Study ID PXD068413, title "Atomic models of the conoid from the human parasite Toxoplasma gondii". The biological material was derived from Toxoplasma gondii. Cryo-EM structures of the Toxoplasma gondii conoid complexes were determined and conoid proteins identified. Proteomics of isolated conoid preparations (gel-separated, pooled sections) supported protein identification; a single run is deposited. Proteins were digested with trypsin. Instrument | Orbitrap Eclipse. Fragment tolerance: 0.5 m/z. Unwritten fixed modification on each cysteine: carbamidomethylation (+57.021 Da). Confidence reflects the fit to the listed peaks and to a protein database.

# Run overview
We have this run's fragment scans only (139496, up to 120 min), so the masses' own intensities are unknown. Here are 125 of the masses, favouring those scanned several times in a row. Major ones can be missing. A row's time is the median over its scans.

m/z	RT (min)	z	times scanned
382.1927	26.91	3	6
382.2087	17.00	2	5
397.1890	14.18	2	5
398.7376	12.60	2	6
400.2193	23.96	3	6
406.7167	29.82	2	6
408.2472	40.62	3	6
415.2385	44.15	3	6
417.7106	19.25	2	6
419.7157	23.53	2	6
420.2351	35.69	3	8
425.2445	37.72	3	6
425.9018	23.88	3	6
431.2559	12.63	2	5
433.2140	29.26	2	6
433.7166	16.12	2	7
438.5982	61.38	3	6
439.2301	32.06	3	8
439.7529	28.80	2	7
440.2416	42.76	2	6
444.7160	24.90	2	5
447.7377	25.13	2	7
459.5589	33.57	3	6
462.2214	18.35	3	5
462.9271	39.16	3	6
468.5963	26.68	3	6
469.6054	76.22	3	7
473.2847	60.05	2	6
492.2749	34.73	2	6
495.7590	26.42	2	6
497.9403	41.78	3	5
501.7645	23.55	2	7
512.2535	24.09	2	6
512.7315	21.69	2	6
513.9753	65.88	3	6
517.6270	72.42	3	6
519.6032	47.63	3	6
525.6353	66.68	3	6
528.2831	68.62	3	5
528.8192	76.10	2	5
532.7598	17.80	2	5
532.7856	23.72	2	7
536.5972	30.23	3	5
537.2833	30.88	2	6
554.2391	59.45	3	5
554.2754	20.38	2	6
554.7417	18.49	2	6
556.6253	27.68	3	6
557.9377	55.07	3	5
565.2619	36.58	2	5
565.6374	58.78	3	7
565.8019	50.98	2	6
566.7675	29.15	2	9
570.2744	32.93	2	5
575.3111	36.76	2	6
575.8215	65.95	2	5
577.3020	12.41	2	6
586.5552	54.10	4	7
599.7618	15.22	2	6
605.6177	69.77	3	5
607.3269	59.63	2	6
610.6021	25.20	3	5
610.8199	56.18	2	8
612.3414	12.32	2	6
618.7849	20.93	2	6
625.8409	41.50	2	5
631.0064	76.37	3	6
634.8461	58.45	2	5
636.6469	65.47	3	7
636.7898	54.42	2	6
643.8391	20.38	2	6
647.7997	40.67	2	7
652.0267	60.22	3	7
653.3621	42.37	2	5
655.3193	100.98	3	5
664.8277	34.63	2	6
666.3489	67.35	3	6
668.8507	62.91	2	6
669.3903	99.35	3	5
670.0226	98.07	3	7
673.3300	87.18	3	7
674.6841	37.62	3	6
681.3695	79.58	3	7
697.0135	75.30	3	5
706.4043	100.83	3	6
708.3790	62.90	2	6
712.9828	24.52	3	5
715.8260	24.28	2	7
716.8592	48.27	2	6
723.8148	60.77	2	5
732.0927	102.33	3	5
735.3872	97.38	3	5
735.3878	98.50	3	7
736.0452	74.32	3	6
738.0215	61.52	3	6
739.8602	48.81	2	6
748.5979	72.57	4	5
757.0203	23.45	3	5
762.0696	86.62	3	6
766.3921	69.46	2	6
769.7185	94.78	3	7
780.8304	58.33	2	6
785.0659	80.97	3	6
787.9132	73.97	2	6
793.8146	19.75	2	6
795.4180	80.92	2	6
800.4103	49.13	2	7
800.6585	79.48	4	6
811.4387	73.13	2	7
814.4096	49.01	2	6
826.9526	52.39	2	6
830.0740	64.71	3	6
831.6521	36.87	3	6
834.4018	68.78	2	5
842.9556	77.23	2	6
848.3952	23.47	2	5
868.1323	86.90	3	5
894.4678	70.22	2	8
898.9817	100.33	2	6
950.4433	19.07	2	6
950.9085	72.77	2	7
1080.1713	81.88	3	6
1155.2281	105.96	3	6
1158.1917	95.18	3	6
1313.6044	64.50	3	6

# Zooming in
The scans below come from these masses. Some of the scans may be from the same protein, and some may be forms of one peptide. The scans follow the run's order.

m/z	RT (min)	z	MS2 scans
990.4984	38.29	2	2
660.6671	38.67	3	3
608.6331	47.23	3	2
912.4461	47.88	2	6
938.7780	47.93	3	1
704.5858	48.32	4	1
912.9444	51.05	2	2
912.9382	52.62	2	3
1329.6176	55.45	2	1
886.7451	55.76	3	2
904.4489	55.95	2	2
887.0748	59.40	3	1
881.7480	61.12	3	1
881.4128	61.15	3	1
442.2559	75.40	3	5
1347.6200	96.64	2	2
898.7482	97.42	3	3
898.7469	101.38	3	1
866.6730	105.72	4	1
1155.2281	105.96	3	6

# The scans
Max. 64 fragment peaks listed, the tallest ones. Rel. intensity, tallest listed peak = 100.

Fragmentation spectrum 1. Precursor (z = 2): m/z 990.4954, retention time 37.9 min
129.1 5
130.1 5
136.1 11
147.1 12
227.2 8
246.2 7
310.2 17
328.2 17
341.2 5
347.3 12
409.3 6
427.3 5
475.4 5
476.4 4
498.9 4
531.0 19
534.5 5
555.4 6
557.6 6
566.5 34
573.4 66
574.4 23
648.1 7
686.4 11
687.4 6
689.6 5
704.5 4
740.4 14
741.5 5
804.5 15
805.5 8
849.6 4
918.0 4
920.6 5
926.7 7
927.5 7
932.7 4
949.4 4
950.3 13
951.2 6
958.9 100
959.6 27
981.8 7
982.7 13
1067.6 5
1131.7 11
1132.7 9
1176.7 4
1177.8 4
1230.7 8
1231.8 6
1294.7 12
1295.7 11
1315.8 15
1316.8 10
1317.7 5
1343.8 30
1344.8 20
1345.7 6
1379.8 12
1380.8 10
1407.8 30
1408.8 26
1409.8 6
Hits:
* RLM[Oxidation]NSADQQAYLPETVK - 99%
Protein: Uncharacterized protein (TGME49_266630, A0A125YLZ6)
Fragment matches: 147.1: y1, 246.2: y2, 347.3: y3, 573.4: y5, 686.4: y6, 849.6: y7, 920.6: y8, 1176.7: y10, 689.6: b6, 804.5: b7, 932.7: b8, 531.0: b9++, 1131.7: b10, 566.5: b10++, 1294.7: b11, 1407.8: b12, 130.1: y1-NH3, 555.4: y5-H2O, 1379.8: a12, 136.1: immonium Y, 574.4: y5 13C, 687.4: y6 13C, 805.5: b7 13C, 1132.7: b10 13C, 1177.8: y10 13C, 1295.7: b11 13C, 1408.8: b12 13C

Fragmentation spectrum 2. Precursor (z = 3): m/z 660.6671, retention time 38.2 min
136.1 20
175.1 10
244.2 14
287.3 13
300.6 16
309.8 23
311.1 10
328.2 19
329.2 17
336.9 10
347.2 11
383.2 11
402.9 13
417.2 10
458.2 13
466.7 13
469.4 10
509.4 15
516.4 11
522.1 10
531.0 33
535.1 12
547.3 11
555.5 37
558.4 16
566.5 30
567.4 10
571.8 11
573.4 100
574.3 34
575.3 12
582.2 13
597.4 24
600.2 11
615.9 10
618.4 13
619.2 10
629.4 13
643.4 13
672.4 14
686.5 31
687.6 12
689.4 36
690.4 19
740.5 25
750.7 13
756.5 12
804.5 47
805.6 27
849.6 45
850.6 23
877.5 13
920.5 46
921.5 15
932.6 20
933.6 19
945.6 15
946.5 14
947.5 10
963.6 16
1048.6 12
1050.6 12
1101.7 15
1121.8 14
Same neutral mass as scan 1, at another charge and at about the same time. Shared peaks include scan 1's b8, b9++, b10++, y3, y5, y6, y7 and y8.
Hits:
* RLM[Oxidation]NSADQQAYLPETVK - 99%
Protein: Uncharacterized protein (TGME49_266630, A0A125YLZ6)
Fragment matches: 347.2: y3, 573.4: y5, 287.3: y5++, 686.5: y6, 849.6: y7, 920.5: y8, 1048.6: y9, 618.4: b5, 309.8: b5++, 689.4: b6, 804.5: b7, 402.9: b7++, 932.6: b8, 466.7: b8++, 531.0: b9++, 566.5: b10++, 672.4: b6-NH3, 136.1: immonium Y, 574.3: y5 13C, 687.6: y6 13C, 690.4: b6 13C, 805.6: b7 13C, 850.6: y7 13C, 921.5: y8 13C

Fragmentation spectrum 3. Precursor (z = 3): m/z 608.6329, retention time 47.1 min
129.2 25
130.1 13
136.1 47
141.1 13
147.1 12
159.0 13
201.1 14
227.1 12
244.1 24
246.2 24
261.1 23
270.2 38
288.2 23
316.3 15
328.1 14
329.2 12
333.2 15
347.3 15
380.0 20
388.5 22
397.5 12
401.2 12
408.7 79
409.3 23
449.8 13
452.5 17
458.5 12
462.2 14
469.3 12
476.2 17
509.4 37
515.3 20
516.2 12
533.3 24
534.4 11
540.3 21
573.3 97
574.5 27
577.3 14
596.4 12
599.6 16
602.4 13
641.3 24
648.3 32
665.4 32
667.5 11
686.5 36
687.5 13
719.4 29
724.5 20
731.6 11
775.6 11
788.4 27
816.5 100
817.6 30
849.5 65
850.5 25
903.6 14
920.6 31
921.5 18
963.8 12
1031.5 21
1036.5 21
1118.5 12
Relative to scan 1, the neutral mass is about 156.10 Da lighter. Recurring here: scan 1's y1, y2, y3, y5, y6, y7 and y8. Shifted by that mass: scan 1's b6 to 533.3 (b5 here), b7 to 648.3 (b6 here).
Hits:
* LM[Oxidation]NSADQQAYLPETVK - 99%
Protein: Uncharacterized protein (TGME49_266630, A0A125YLZ6)
Fragment matches: 147.1: y1, 246.2: y2, 347.3: y3, 476.2: y4, 573.3: y5, 686.5: y6, 849.5: y7, 920.6: y8, 261.1: b2, 462.2: b4, 533.3: b5, 648.3: b6, 129.2: y1-H2O, 903.6: y8-NH3, 1031.5: y9-NH3, 136.1: immonium Y, 534.4: b5 13C, 574.5: y5 13C, 687.5: y6 13C, 850.5: y7 13C, 921.5: y8 13C

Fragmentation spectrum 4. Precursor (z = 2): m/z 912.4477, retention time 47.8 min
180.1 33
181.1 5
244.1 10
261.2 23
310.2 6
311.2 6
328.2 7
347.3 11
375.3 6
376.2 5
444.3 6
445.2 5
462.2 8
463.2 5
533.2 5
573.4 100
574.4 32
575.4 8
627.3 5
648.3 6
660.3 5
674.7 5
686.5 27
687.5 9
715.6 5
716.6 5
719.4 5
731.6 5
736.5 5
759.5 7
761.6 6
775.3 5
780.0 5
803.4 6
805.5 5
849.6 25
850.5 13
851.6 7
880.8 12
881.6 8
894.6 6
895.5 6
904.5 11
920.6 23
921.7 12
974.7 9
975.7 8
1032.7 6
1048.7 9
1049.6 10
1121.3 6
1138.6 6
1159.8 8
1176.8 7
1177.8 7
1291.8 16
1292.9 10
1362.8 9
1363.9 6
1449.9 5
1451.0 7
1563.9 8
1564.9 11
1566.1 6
The same neutral mass as scan 3, at another charge. The peaks in common include scan 3's b2, b4, b5, b6, y5, y6, y7 and y8.
Hits:
* LM[Oxidation]NSADQQAYLPETVK - 99%
Protein: Uncharacterized protein (TGME49_266630, A0A125YLZ6)
Fragment matches: 573.4: y5, 686.5: y6, 849.6: y7, 920.6: y8, 1048.7: y9, 1176.8: y10, 1291.8: y11, 1362.8: y12, 1449.9: y13, 1563.9: y14, 261.2: b2, 375.3: b3, 462.2: b4, 533.2: b5, 648.3: b6, 904.5: b8, 1138.6: b10, 1159.8: y10-NH3, 244.1: b2-NH3, 444.3: b4-H2O, 759.5: b7-NH3, 347.3: y3 or a3, 574.4: y5 13C, 687.5: y6 13C, 850.5: y7 13C, 921.7: y8 13C, 1292.9: y11 13C, 1363.9: y12 13C

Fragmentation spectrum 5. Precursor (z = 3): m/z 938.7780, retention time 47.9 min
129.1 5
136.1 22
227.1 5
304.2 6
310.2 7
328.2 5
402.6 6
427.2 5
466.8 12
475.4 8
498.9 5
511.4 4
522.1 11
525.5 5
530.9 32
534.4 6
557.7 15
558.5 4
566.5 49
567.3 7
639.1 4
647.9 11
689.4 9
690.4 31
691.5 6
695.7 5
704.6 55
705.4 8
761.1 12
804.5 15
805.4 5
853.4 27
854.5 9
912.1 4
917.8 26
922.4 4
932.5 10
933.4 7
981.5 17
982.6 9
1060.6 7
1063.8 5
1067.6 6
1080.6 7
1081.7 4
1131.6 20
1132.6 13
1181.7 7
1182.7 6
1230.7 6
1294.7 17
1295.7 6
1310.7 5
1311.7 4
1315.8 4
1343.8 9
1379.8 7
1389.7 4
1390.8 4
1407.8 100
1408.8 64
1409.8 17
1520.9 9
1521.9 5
Compared with scan 2, this peptide measures about 834.33 Da heavier. Shared peaks include scan 2's b6, b7, b8, b8++, b9++ and b10++. Moved by the same mass: that scan's y3 to 1181.7 (y9 here), y6 to 1520.9 (y12 here).
Hits:
* RLM[Oxidation]NSADQQAYLPETVKYPCEER - 99%
Protein: Uncharacterized protein (TGME49_266630, A0A125YLZ6)
Fragment matches: 304.2: y2, 690.4: y5, 853.4: y6, 427.2: y6++, 981.5: y7, 1080.6: y8, 1181.7: y9, 1310.7: y10, 1520.9: y12, 761.1: y12++, 689.4: b6, 804.5: b7, 932.5: b8, 466.8: b8++, 1060.6: b9, 530.9: b9++, 1131.6: b10, 566.5: b10++, 1294.7: b11, 647.9: b11++, 917.8: b16++, 639.1: b11-H2O++, 704.6: y11++ or b12++, 1407.8: y11 or b12, 136.1: immonium Y, 691.5: y5 13C, 805.4: b7 13C, 854.5: y6 13C, 933.4: b8 13C, 982.6: y7 13C, 1081.7: y8 13C, 1132.6: b10 13C, 1295.7: b11 13C, 1521.9: y12 13C

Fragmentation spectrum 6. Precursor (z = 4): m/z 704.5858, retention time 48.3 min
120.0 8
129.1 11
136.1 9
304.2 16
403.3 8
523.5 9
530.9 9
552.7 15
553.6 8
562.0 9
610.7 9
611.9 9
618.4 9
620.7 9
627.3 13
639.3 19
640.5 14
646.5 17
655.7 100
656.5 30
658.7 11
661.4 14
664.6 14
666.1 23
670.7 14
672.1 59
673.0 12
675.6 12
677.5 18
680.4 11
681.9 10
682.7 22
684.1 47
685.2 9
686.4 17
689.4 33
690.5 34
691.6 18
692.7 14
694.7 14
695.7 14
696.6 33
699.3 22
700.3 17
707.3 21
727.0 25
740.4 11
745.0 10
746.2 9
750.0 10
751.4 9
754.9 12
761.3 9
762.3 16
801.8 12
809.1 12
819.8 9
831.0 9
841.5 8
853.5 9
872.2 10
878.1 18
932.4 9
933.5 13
Hits:
* RLM[Oxidation]NSADQQAYLPETVKYPCEER at M+1 - 98%
Protein: Uncharacterized protein (TGME49_266630, A0A125YLZ6)
Fragment matches: 304.2: y2, 690.5: y5, 853.5: y6, 761.3: y12++, 878.1: y14++, 618.4: b5, 689.4: b6, 932.4: b8, 530.9: b9++, 129.1: a1, 136.1: immonium Y, 691.6: y5 13C

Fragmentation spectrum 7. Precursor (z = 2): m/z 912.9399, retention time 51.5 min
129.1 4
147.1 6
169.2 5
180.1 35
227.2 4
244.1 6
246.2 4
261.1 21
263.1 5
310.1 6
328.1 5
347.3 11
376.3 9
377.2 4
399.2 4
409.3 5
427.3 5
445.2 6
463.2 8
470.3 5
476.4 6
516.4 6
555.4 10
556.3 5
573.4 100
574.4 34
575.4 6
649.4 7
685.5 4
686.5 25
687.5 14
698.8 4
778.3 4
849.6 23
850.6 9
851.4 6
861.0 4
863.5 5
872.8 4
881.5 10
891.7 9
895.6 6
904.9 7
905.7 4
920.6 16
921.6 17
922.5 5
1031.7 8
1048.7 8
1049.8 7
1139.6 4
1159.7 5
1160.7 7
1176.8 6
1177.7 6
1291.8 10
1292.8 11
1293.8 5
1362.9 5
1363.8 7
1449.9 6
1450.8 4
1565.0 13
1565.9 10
Compared with scan 4, this peptide measures about 0.98 Da heavier. Recurring here: scan 4's y6, y7, y8, y9, y10, y11, y12 and y13.
Hits:
* LM[Oxidation]N[Deamidated]SADQQAYLPETVK - 98%
Protein: Uncharacterized protein (TGME49_266630, A0A125YLZ6)
Fragment matches: 147.1: y1, 246.2: y2, 347.3: y3, 476.4: y4, 573.4: y5, 686.5: y6, 849.6: y7, 920.6: y8, 1048.7: y9, 1176.8: y10, 1291.8: y11, 1362.9: y12, 1449.9: y13, 1565.0: y14, 261.1: b2, 376.3: b3, 463.2: b4, 649.4: b6, 1139.6: b10, 129.1: y1-H2O, 555.4: y5-H2O, 1031.7: y9-NH3, 1159.7: y10-NH3, 445.2: b4-H2O, 516.4: b5-H2O, 574.4: y5 13C, 687.5: y6 13C, 850.6: y7 13C, 1565.9: y14 13C

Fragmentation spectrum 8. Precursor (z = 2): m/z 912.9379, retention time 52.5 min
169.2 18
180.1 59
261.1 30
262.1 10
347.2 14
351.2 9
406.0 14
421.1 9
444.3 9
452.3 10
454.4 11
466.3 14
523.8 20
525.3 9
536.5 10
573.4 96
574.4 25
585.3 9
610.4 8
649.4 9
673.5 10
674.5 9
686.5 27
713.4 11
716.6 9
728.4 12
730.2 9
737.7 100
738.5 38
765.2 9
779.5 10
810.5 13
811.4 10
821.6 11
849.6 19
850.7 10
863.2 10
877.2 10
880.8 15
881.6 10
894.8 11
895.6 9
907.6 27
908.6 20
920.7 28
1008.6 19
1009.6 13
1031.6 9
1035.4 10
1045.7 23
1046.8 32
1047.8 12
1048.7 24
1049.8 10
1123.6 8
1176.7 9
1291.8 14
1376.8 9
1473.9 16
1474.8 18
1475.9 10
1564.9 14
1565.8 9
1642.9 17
Same precursor as scan 7. Shared peaks include scan 7's y5, y6, y7, y8, y9, y10, y11 and y14.
Hits:
* LM[Oxidation]N[Deamidated]SADQQAYLPETVK - 90%
Protein: Uncharacterized protein (TGME49_266630, A0A125YLZ6)
Fragment matches: 347.2: y3, 573.4: y5, 686.5: y6, 849.6: y7, 920.7: y8, 1048.7: y9, 1176.7: y10, 1291.8: y11, 1564.9: y14, 261.1: b2, 649.4: b6, 1031.6: y9-NH3, 574.4: y5 13C, 850.7: y7 13C, 1049.8: y9 13C, 1565.8: y14 13C

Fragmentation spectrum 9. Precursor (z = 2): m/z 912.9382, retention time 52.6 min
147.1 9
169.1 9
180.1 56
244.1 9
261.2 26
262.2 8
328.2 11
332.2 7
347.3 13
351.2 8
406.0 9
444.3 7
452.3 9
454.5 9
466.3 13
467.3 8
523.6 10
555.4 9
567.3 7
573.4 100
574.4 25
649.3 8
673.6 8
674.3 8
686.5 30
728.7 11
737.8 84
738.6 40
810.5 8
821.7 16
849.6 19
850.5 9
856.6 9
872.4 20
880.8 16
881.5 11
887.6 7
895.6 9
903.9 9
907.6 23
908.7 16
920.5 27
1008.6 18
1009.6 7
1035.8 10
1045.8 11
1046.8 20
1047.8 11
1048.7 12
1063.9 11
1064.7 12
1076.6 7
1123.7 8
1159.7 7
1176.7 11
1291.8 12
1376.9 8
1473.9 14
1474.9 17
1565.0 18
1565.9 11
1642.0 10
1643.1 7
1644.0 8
The same precursor as scan 8 and at about the same time. The peaks in common include scan 8's y3, y5, y6, y7, y8, y9, y10 and y11.
Hits:
* LM[Oxidation]N[Deamidated]SADQQAYLPETVK - 95%
Protein: Uncharacterized protein (TGME49_266630, A0A125YLZ6)
Fragment matches: 147.1: y1, 347.3: y3, 573.4: y5, 686.5: y6, 849.6: y7, 920.5: y8, 1048.7: y9, 1176.7: y10, 1291.8: y11, 856.6: y15++, 261.2: b2, 649.3: b6, 555.4: y5-H2O, 1159.7: y10-NH3, 903.9: prec-H2O++, 574.4: y5 13C, 850.5: y7 13C

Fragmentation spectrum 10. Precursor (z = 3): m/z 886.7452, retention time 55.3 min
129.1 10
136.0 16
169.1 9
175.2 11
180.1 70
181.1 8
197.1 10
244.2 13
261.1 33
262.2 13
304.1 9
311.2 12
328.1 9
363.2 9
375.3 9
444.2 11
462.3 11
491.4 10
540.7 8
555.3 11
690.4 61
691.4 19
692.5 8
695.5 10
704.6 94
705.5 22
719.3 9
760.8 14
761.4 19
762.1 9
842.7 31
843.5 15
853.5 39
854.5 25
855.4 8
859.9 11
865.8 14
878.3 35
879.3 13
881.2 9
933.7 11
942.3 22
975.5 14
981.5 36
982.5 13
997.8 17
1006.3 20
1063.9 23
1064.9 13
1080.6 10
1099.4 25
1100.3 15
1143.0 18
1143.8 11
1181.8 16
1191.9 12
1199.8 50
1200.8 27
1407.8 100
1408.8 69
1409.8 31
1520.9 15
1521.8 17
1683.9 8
Against scan 5, this peptide measures about 156.10 Da lighter. The peaks in common include that scan's y2, y5, y6, y7, y8, y12 and y12++. Moved by the same mass: that scan's b10 to 975.5 (b9 here).
Hits:
* LM[Oxidation]NSADQQAYLPETVKYPCEER - 99%
Protein: Uncharacterized protein (TGME49_266630, A0A125YLZ6)
Fragment matches: 175.2: y1, 304.1: y2, 690.4: y5, 853.5: y6, 981.5: y7, 491.4: y7++, 1080.6: y8, 540.7: y8++, 1407.8: y11, 704.6: y11++, 1520.9: y12, 760.8: y12++, 1683.9: y13, 842.7: y13++, 878.3: y14++, 942.3: y15++, 1006.3: y16++, 1063.9: y17++, 1099.4: y18++, 1143.0: y19++, 762.1: y19+++, 1199.8: y20++, 261.1: b2, 375.3: b3, 462.3: b4, 975.5: b9, 695.5: y11-H2O++, 444.2: b4-H2O, 881.2: prec-H2O+++, 136.0: immonium Y, 691.4: y5 13C, 854.5: y6 13C, 982.5: y7 13C, 1408.8: y11 13C, 1521.8: y12 13C

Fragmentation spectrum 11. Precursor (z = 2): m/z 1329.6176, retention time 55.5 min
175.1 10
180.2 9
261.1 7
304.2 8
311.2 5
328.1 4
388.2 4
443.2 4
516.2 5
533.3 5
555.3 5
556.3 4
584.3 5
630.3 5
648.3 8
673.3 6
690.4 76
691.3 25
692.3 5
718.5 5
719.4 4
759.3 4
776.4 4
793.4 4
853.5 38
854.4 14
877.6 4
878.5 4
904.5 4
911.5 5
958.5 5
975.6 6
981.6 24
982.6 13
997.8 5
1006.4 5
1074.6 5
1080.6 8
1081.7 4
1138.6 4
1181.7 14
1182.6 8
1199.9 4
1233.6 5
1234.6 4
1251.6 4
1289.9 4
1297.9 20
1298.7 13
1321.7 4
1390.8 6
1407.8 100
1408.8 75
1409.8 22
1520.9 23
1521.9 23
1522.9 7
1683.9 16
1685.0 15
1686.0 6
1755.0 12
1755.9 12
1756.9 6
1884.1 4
Same neutral mass as scan 10, in a different charge state and at about the same time. Shared peaks include that scan's y5, y6, y7, y8, y11, y12, y13 and y20++.
Hits:
* LM[Oxidation]NSADQQAYLPETVKYPCEER - 99%
Protein: Uncharacterized protein (TGME49_266630, A0A125YLZ6)
Fragment matches: 175.1: y1, 304.2: y2, 690.4: y5, 853.5: y6, 981.6: y7, 1080.6: y8, 1181.7: y9, 1407.8: y11, 1520.9: y12, 1683.9: y13, 1755.0: y14, 1199.9: y20++, 261.1: b2, 533.3: b5, 648.3: b6, 776.4: b7, 904.5: b8, 975.6: b9, 1138.6: b10, 1251.6: b11, 673.3: y5-NH3, 1390.8: y11-NH3, 516.2: b5-NH3, 630.3: b6-H2O, 759.3: b7-NH3, 958.5: b9-NH3, 1233.6: b11-H2O, 691.3: y5 13C, 854.4: y6 13C, 982.6: y7 13C, 1081.7: y8 13C, 1182.6: y9 13C, 1408.8: y11 13C, 1521.9: y12 13C, 1685.0: y13 13C, 1755.9: y14 13C

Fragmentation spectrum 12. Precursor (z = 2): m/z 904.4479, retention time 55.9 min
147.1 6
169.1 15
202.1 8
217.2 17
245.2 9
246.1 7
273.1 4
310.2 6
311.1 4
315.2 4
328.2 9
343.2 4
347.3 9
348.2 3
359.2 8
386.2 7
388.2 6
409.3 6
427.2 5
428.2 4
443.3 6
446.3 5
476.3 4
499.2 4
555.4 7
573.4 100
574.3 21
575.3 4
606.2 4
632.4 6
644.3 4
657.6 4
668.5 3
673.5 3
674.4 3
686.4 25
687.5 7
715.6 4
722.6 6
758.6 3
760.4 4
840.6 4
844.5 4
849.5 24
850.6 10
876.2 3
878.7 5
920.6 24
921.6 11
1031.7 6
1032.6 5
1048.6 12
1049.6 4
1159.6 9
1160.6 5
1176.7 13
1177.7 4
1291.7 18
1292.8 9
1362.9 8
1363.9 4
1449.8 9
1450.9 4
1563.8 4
Relative to scan 3, the neutral mass is about 16.00 Da lighter. Shared peaks include scan 3's y1, y3, y4, y5, y6, y7 and y8. Moved by the same mass: scan 3's b2 to 245.2, b4 to 446.3, b6 to 632.4.
Hits:
* LMNSADQQAYLPETVK - 99%
Protein: Uncharacterized protein (TGME49_266630, A0A125YLZ6)
Fragment matches: 147.1: y1, 347.3: y3, 476.3: y4, 573.4: y5, 686.4: y6, 849.5: y7, 920.6: y8, 1048.6: y9, 1176.7: y10, 1291.7: y11, 1362.9: y12, 1449.8: y13, 1563.8: y14, 245.2: b2, 359.2: b3, 446.3: b4, 632.4: b6, 760.4: b7, 555.4: y5-H2O, 668.5: y6-H2O, 1031.7: y9-NH3, 1159.6: y10-NH3, 499.2: b5-H2O, 217.2: a2, 574.3: y5 13C, 687.5: y6 13C, 850.6: y7 13C, 921.6: y8 13C, 1032.6: y9-NH3 13C, 1049.6: y9 13C, 1160.6: y10-NH3 13C, 1177.7: y10 13C, 1292.8: y11 13C, 1363.9: y12 13C, 1450.9: y13 13C

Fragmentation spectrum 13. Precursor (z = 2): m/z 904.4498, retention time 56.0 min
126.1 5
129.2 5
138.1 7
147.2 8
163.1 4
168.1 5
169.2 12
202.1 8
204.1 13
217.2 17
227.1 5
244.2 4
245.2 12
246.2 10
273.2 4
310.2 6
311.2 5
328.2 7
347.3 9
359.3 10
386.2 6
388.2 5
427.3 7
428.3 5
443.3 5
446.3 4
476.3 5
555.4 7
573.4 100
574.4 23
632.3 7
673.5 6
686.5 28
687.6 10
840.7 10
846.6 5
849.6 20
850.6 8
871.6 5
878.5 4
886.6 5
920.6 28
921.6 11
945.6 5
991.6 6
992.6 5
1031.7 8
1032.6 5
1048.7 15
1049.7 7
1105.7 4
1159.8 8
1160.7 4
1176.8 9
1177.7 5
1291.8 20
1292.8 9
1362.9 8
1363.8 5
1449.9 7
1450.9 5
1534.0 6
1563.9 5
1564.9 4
The same precursor as scan 12 and at about the same time. Shared peaks include that scan's y7, y8, y9, y10, y11, y12, y13 and y14.
Hits:
* LMNSADQQAYLPETVK - 99%
Protein: Uncharacterized protein (TGME49_266630, A0A125YLZ6)
Fragment matches: 147.2: y1, 347.3: y3, 476.3: y4, 573.4: y5, 686.5: y6, 849.6: y7, 920.6: y8, 1048.7: y9, 1176.8: y10, 1291.8: y11, 1362.9: y12, 1449.9: y13, 1563.9: y14, 245.2: b2, 359.3: b3, 446.3: b4, 632.3: b6, 129.2: y1-H2O, 555.4: y5-H2O, 1031.7: y9-NH3, 1159.8: y10-NH3, 227.1: b2-H2O, 871.6: b8-NH3, 1105.7: b10-NH3, 217.2: a2, 574.4: y5 13C, 687.6: y6 13C, 850.6: y7 13C, 921.6: y8 13C, 1032.6: y9-NH3 13C, 1049.7: y9 13C, 1160.7: y10-NH3 13C, 1177.7: y10 13C, 1292.8: y11 13C, 1363.8: y12 13C, 1450.9: y13 13C, 1564.9: y14 13C

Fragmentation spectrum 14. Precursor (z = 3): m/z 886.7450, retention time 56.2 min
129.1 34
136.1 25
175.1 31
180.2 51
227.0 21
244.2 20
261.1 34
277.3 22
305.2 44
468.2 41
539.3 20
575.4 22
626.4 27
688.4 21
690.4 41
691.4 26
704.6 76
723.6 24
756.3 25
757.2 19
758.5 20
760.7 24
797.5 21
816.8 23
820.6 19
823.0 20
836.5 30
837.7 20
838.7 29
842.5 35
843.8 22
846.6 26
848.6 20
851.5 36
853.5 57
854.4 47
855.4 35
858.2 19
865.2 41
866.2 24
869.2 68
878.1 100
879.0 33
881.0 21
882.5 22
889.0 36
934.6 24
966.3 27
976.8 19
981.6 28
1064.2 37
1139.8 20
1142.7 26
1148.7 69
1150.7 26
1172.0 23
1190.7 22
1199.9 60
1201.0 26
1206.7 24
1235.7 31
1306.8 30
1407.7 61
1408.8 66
Same precursor as scan 10. Recurring here: that scan's y6, y7, y11, y11++, y13++, y14++, y19++ and y20++.
Hits:
* LM[Oxidation]NSADQQAYLPETVKYPCEER - 90%
Protein: Uncharacterized protein (TGME49_266630, A0A125YLZ6)
Fragment matches: 175.1: y1, 690.4: y5, 853.5: y6, 981.6: y7, 1407.7: y11, 704.6: y11++, 842.5: y13++, 878.1: y14++, 1142.7: y19++, 1199.9: y20++, 261.1: b2, 626.4: b11++, 575.4: y4-H2O, 1190.7: y20-H2O++, 881.0: prec-H2O+++, 136.1: immonium Y, 1408.8: y11 13C

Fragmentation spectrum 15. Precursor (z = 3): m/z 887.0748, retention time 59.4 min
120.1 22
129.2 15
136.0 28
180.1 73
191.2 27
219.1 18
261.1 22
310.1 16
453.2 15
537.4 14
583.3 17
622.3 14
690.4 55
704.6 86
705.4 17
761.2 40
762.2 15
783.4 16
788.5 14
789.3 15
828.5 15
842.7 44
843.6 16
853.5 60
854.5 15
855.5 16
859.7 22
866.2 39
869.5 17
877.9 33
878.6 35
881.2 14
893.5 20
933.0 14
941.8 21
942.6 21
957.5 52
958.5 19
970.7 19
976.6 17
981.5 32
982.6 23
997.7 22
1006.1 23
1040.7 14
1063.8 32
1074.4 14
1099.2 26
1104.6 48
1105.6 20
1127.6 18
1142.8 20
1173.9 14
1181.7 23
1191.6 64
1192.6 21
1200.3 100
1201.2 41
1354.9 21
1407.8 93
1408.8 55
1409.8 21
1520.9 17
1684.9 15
Against scan 11, the neutral mass is about 0.98 Da heavier. The peaks in common include that scan's b2, y5, y6, y7, y9, y11, y12 and y20++.
Hits:
* LM[Oxidation]N[Deamidated]SADQQAYLPETVKYPCEER - 65%
* LM[Oxidation]NSADQQ[Deamidated]AYLPETVKYPCEER - 15%
* LM[Oxidation]NSADQ[Deamidated]QAYLPETVKYPCEER - 15%
The doubt is over which residue is modified.
Protein: Uncharacterized protein (TGME49_266630, A0A125YLZ6)
Fragment matches, assuming the first: 690.4: y5, 853.5: y6, 981.5: y7, 1181.7: y9, 1407.8: y11, 704.6: y11++, 1520.9: y12, 761.2: y12++, 842.7: y13++, 877.9: y14++, 1006.1: y16++, 1063.8: y17++, 1099.2: y18++, 1142.8: y19++, 1200.3: y20++, 261.1: b2, 976.6: b17-H2O++ or b9, 881.2: prec-H2O+++, 136.0: immonium Y, 854.5: y6 13C, 982.6: y7 13C, 1408.8: y11 13C

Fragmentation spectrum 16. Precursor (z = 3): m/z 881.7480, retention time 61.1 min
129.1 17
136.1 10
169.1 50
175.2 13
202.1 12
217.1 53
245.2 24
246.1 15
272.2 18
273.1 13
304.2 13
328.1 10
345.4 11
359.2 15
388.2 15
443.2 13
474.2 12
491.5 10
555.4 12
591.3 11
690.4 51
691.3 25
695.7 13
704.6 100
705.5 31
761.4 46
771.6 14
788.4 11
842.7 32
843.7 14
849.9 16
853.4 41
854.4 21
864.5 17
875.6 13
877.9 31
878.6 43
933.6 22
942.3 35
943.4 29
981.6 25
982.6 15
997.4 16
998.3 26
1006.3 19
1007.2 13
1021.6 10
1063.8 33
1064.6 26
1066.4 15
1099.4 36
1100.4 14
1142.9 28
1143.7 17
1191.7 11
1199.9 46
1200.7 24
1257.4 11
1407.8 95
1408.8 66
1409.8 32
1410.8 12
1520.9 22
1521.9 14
Hits:
* LMNSADQQAYLPETVKYPCEER at M+1 - 90%
Protein: Uncharacterized protein (TGME49_266630, A0A125YLZ6)
Fragment matches: 175.2: y1, 304.2: y2, 690.4: y5, 853.4: y6, 981.6: y7, 491.5: y7++, 591.3: y9++, 1407.8: y11, 704.6: y11++, 1520.9: y12, 761.4: y12++, 842.7: y13++, 877.9: y14++, 942.3: y15++, 1006.3: y16++, 1063.8: y17++, 1099.4: y18++, 1142.9: y19++, 1199.9: y20++, 245.2: b2, 359.2: b3, 217.1: a2 or y3++, 875.6: prec-H2O+++, 136.1: immonium Y, 691.3: y5 13C, 854.4: y6 13C, 982.6: y7 13C, 1408.8: y11 13C, 1521.9: y12 13C

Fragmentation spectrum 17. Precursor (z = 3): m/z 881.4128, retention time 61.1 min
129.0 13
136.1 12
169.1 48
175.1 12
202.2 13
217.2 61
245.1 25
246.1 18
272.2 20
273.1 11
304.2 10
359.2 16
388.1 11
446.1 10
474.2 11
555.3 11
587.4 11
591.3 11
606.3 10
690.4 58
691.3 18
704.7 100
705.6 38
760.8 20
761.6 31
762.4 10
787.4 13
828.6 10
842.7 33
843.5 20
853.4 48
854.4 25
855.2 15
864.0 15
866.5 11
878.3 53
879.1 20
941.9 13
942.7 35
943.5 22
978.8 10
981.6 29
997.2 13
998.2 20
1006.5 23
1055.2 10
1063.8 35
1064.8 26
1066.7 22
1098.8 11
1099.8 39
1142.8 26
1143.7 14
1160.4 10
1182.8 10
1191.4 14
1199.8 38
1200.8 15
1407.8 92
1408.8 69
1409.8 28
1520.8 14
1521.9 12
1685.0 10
Against scan 14, this peptide measures about 16.00 Da lighter. Recurring here: that scan's y6, y7, y11, y11++, y13++, y14++, y19++ and y20++. Moved by the same mass: scan 14's b2 to 245.1.
Hits:
* LMNSADQQAYLPETVKYPCEER - 99%
Protein: Uncharacterized protein (TGME49_266630, A0A125YLZ6)
Fragment matches: 175.1: y1, 304.2: y2, 690.4: y5, 853.4: y6, 981.6: y7, 591.3: y9++, 1407.8: y11, 704.7: y11++, 1520.8: y12, 760.8: y12++, 842.7: y13++, 878.3: y14++, 941.9: y15++, 1006.5: y16++, 1063.8: y17++, 1142.8: y19++, 1199.8: y20++, 245.1: b2, 359.2: b3, 997.2: y16-H2O++, 217.2: a2 or y3++, 136.1: immonium Y, 691.3: y5 13C, 854.4: y6 13C, 1408.8: y11 13C, 1521.9: y12 13C

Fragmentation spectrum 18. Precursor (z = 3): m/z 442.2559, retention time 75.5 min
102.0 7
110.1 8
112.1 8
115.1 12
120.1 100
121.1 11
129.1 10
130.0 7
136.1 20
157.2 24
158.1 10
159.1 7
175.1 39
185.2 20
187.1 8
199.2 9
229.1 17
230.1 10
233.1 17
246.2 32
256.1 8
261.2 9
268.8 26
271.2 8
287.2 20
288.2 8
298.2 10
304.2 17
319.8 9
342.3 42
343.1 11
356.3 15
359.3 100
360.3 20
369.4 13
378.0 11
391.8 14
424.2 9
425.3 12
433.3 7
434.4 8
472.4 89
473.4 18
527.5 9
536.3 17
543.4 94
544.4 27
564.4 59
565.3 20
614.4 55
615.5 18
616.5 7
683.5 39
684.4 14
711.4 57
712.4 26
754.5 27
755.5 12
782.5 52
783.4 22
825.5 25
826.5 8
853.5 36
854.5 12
Hits:
* FRPYFAALLAR - 99%
Protein: Uncharacterized protein (TGME49_266630, A0A125YLZ6)
Fragment matches: 175.1: y1, 246.2: y2, 359.3: y3, 472.4: y4, 543.4: y5, 614.4: y6, 304.2: b2, 564.4: b4, 711.4: b5, 356.3: b5++, 782.5: b6, 391.8: b6++, 853.5: b7, 157.2: y1-H2O, 342.3: y3-NH3, 287.2: b2-NH3, 536.3: a4, 120.1: immonium F, 136.1: immonium Y, 360.3: y3 13C, 473.4: y4 13C, 544.4: y5 13C, 565.3: b4 13C, 615.5: y6 13C, 712.4: b5 13C, 783.4: b6 13C, 854.5: b7 13C

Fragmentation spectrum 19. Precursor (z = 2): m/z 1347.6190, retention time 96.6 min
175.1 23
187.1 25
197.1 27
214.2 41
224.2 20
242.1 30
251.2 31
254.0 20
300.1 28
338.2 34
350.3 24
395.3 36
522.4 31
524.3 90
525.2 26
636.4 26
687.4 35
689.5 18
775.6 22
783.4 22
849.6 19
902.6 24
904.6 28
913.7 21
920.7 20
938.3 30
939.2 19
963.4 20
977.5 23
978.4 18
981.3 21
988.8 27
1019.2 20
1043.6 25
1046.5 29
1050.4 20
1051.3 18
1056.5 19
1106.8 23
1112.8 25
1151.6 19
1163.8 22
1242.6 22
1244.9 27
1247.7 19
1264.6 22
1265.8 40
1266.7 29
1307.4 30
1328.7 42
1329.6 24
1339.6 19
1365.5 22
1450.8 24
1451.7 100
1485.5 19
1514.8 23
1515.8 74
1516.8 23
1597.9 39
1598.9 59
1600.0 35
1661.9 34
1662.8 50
Hits:
* QLLGEYSEIFGESEAEEFNSM[Oxidation]LR - 90%
Protein: Uncharacterized protein (TGME49_266630, A0A125YLZ6)
Fragment matches: 175.1: y1, 522.4: y4, 636.4: y5, 783.4: y6, 1112.8: y9, 1328.7: y11, 1514.8: y13, 1661.9: y14, 242.1: b2, 920.7: b8, 224.2: b2-H2O, 395.3: b4-NH3, 524.3: b5-NH3, 687.4: b6-NH3, 902.6: b8-H2O, 1163.8: b10-NH3, 214.2: a2, 1339.6: prec-NH3++, 525.2: b5-NH3 13C, 1329.6: y11 13C

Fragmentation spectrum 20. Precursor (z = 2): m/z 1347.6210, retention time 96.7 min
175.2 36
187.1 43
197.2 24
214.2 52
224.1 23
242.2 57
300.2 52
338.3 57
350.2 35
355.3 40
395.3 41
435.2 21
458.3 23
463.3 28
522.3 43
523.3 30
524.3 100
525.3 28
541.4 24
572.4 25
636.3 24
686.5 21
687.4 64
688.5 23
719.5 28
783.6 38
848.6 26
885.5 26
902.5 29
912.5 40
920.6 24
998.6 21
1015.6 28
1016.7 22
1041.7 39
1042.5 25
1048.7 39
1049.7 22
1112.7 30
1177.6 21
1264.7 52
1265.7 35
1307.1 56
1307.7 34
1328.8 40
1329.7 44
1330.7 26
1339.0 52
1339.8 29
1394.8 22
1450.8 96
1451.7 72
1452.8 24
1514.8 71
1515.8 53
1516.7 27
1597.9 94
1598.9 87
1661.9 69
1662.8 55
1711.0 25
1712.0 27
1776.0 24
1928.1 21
Same precursor as scan 19 and at about the same time. Recurring here: scan 19's y1, y4, y5, y6, y9, y11, y13 and y14.
Hits:
* QLLGEYSEIFGESEAEEFNSM[Oxidation]LR - 99%
Protein: Uncharacterized protein (TGME49_266630, A0A125YLZ6)
Fragment matches: 175.2: y1, 435.2: y3, 522.3: y4, 636.3: y5, 783.6: y6, 912.5: y7, 1041.7: y8, 1112.7: y9, 1328.8: y11, 1514.8: y13, 1661.9: y14, 242.2: b2, 355.3: b3, 541.4: b5, 920.6: b8, 224.1: b2-H2O, 338.3: b3-NH3, 395.3: b4-NH3, 524.3: b5-NH3, 686.5: b6-H2O, 687.4: b6-NH3, 902.5: b8-H2O, 1015.6: b9-H2O, 214.2: a2, 1339.0: prec-H2O++, 525.3: b5-NH3 13C, 688.5: b6-NH3 13C, 1016.7: b9-H2O 13C, 1042.5: y8 13C, 1515.8: y13 13C, 1662.8: y14 13C

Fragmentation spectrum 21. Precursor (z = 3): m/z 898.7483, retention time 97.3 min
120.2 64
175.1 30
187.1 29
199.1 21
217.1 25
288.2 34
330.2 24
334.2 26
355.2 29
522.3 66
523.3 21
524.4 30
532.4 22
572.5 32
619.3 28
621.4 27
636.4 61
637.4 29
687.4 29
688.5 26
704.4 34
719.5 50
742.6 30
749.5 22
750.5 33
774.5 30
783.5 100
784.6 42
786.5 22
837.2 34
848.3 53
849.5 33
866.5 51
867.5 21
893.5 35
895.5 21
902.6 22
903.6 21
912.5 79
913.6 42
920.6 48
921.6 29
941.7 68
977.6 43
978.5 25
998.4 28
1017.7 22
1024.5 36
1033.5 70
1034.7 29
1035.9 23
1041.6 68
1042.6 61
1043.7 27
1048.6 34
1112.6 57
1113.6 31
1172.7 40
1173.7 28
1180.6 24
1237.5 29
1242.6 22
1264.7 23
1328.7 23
The same neutral mass as scan 19, in a different charge state. The peaks in common include scan 19's b8, y1, y4, y5, y6, y9 and y11.
Hits:
* QLLGEYSEIFGESEAEEFNSM[Oxidation]LR - 99%
Protein: Uncharacterized protein (TGME49_266630, A0A125YLZ6)
Fragment matches: 175.1: y1, 288.2: y2, 522.3: y4, 636.4: y5, 783.5: y6, 912.5: y7, 1041.6: y8, 1112.6: y9, 621.4: y10++, 1328.7: y11, 355.2: b3, 704.4: b6, 920.6: b8, 1033.5: b9, 1180.6: b10, 895.5: y7-NH3, 524.4: b5-NH3, 687.4: b6-NH3, 902.6: b8-H2O, 619.3: b11++ or y5-NH3, 120.2: immonium F, 523.3: y4 13C, 637.4: y5 13C, 784.6: y6 13C, 913.6: y7 13C, 921.6: b8 13C, 1034.7: b9 13C, 1113.6: y9 13C

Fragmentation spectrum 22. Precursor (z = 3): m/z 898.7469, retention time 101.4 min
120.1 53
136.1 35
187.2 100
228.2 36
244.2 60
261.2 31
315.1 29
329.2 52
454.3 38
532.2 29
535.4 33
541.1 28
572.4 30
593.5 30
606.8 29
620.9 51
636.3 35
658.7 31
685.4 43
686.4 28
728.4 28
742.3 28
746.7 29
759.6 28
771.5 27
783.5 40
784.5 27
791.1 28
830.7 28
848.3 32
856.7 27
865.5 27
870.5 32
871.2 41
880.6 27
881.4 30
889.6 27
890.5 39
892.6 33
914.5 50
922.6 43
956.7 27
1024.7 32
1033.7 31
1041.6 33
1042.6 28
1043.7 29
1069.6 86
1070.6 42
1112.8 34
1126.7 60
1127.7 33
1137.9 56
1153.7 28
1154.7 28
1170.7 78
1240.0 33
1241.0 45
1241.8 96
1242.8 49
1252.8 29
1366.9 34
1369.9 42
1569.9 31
Same precursor as scan 21, but 4 min later. Recurring here: that scan's b9, y5, y6, y8 and y9.
Hits:
* QLLGEYSEIFGESEAEEFNSM[Oxidation]LR - 99%
Protein: Uncharacterized protein (TGME49_266630, A0A125YLZ6)
Fragment matches: 636.3: y5, 783.5: y6, 1041.6: y8, 1112.8: y9, 1241.8: y10, 1170.7: y20++, 1033.7: b9, 1366.9: b12, 956.7: b17++, 120.1: immonium F, 136.1: immonium Y, 1242.8: y10 13C

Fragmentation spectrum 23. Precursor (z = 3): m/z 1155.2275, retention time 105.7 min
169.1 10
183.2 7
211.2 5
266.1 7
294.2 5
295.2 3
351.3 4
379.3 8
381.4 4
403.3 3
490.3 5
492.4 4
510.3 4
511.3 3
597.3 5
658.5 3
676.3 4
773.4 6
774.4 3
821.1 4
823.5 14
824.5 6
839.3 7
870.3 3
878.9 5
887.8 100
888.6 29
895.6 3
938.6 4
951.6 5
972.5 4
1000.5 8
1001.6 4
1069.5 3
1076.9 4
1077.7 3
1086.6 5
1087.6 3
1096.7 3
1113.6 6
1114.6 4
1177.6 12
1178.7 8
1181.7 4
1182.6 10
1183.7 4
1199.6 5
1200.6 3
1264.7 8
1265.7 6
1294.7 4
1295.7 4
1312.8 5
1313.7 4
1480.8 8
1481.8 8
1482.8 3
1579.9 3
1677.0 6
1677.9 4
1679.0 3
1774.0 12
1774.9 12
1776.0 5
Hits:
* QAPGTGSEEDNILPAPLPPVSESPAADFWSLRD - 90%
Protein: Uncharacterized protein (TGME49_266630, A0A125YLZ6)
Fragment matches: 403.3: y3, 490.3: y4, 676.3: y5, 823.5: y6, 938.6: y7, 1177.6: y10, 1264.7: y11, 1579.9: y14, 1677.0: y15, 1774.0: y16, 887.8: y16++, 1076.9: y20++, 972.5: b10, 1086.6: b11, 1199.6: b12, 1312.8: b13, 658.5: y5-H2O, 183.2: b2-NH3, 1069.5: b11-NH3, 1181.7: b12-H2O, 1182.6: b12-NH3, 1294.7: b13-H2O, 1480.8: y13 or b15, 824.5: y6 13C, 1087.6: b11 13C, 1178.7: y10 13C, 1200.6: b12 13C, 1265.7: y11 13C, 1313.7: b13 13C, 1677.9: y15 13C, 1774.9: y16 13C

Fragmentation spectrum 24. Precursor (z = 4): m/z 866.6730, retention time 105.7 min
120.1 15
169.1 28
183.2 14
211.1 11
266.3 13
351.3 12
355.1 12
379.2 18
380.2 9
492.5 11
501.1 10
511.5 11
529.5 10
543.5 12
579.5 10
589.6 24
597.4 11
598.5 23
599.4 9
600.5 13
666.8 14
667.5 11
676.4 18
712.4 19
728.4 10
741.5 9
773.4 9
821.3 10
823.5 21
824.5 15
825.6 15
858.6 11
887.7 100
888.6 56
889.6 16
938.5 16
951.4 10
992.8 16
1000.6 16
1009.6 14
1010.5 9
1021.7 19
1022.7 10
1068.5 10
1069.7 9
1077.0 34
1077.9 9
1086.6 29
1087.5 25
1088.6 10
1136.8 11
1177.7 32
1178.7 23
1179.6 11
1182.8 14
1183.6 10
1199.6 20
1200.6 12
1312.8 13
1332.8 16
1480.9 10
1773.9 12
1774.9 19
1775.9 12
Same neutral mass as scan 23, in a different charge state and at about the same time. Recurring here: scan 23's b13, y5, y6, y7, y10, y16, y16++ and y20++.
Hits:
* QAPGTGSEEDNILPAPLPPVSESPAADFWSLRD - 90%
Protein: Uncharacterized protein (TGME49_266630, A0A125YLZ6)
Fragment matches: 676.4: y5, 823.5: y6, 938.5: y7, 1009.6: y8, 1177.7: y10, 589.6: y10++, 1773.9: y16, 887.7: y16++, 1077.0: y20++, 728.4: b8, 1086.6: b11, 1199.6: b12, 600.5: b12++, 1312.8: b13, 183.2: b2-NH3, 992.8: y18++ or b20++, 1480.9: b15 or y13, 120.1: immonium F, 824.5: y6 13C, 1010.5: y8 13C, 1087.5: b11 13C, 1178.7: y10 13C, 1200.6: b12 13C

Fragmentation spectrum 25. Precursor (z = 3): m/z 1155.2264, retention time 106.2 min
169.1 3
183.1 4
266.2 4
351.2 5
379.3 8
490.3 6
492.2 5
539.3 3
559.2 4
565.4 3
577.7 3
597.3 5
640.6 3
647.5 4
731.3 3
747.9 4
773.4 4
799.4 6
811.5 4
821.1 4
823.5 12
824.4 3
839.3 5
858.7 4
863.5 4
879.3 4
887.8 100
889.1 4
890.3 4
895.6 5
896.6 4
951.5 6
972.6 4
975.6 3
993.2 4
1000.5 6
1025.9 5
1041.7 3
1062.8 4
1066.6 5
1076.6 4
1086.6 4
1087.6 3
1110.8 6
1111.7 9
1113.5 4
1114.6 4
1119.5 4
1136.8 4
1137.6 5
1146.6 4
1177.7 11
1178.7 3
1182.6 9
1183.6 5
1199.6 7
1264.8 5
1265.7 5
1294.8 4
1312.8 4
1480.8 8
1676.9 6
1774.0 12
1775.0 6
Same precursor as scan 23 and at about the same time. Recurring here: that scan's y4, y6, y10, y11, y15, y16, y16++ and y20++.
Hits:
* QAPGTGSEEDNILPAPLPPVSESPAADFWSLRD - 90%
Protein: Uncharacterized protein (TGME49_266630, A0A125YLZ6)
Fragment matches: 490.3: y4, 823.5: y6, 1177.7: y10, 1264.8: y11, 1676.9: y15, 1774.0: y16, 887.8: y16++, 1076.6: y20++, 972.6: b10, 1086.6: b11, 1199.6: b12, 1312.8: b13, 183.1: b2-NH3, 1182.6: b12-NH3, 824.4: y6 13C, 1087.6: b11 13C, 1178.7: y10 13C, 1183.6: b12-NH3 13C, 1775.0: y16 13C

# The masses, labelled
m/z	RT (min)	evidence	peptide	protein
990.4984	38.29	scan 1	RLM[Oxidation]NSADQQAYLPETVK	Uncharacterized protein (A0A125YLZ6)
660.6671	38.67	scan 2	RLM[Oxidation]NSADQQAYLPETVK	Uncharacterized protein (A0A125YLZ6)
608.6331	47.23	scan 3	LM[Oxidation]NSADQQAYLPETVK	Uncharacterized protein (A0A125YLZ6)
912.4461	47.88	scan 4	LM[Oxidation]NSADQQAYLPETVK	Uncharacterized protein (A0A125YLZ6)
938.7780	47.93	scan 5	RLM[Oxidation]NSADQQAYLPETVKYPCEER	Uncharacterized protein (A0A125YLZ6)
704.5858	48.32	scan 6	RLM[Oxidation]NSADQQAYLPETVKYPCEER at M+1	Uncharacterized protein (A0A125YLZ6)
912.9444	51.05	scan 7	LM[Oxidation]N[Deamidated]SADQQAYLPETVK	Uncharacterized protein (A0A125YLZ6)
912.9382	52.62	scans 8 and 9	LM[Oxidation]N[Deamidated]SADQQAYLPETVK	Uncharacterized protein (A0A125YLZ6)
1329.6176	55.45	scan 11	LM[Oxidation]NSADQQAYLPETVKYPCEER	Uncharacterized protein (A0A125YLZ6)
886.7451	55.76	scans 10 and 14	LM[Oxidation]NSADQQAYLPETVKYPCEER	Uncharacterized protein (A0A125YLZ6)
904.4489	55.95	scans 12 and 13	LMNSADQQAYLPETVK	Uncharacterized protein (A0A125YLZ6)
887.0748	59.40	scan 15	LM[Oxidation]N[Deamidated]SADQQAYLPETVKYPCEER (site uncertain)	Uncharacterized protein (A0A125YLZ6)
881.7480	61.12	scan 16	LMNSADQQAYLPETVKYPCEER at M+1	Uncharacterized protein (A0A125YLZ6)
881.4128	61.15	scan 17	LMNSADQQAYLPETVKYPCEER	Uncharacterized protein (A0A125YLZ6)
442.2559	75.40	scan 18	FRPYFAALLAR	Uncharacterized protein (A0A125YLZ6)
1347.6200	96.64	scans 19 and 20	QLLGEYSEIFGESEAEEFNSM[Oxidation]LR	Uncharacterized protein (A0A125YLZ6)
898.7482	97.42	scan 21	QLLGEYSEIFGESEAEEFNSM[Oxidation]LR	Uncharacterized protein (A0A125YLZ6)
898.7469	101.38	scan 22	QLLGEYSEIFGESEAEEFNSM[Oxidation]LR	Uncharacterized protein (A0A125YLZ6)
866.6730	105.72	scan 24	QAPGTGSEEDNILPAPLPPVSESPAADFWSLRD	Uncharacterized protein (A0A125YLZ6)
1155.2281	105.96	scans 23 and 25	QAPGTGSEEDNILPAPLPPVSESPAADFWSLRD	Uncharacterized protein (A0A125YLZ6)

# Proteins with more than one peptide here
- Scans 1, 2, 3, 4, 5, 6, 7, 8, 9, 10, 11, 12, 13, 14, 15, 16, 17, 18, 19, 20, 21, 22, 23, 24 and 25: 7 peptides of Uncharacterized protein (TGME49_266630, A0A125YLZ6). These scans cover residues 473-483, 492-514, 519-541 and 550-582 of its 582 residues.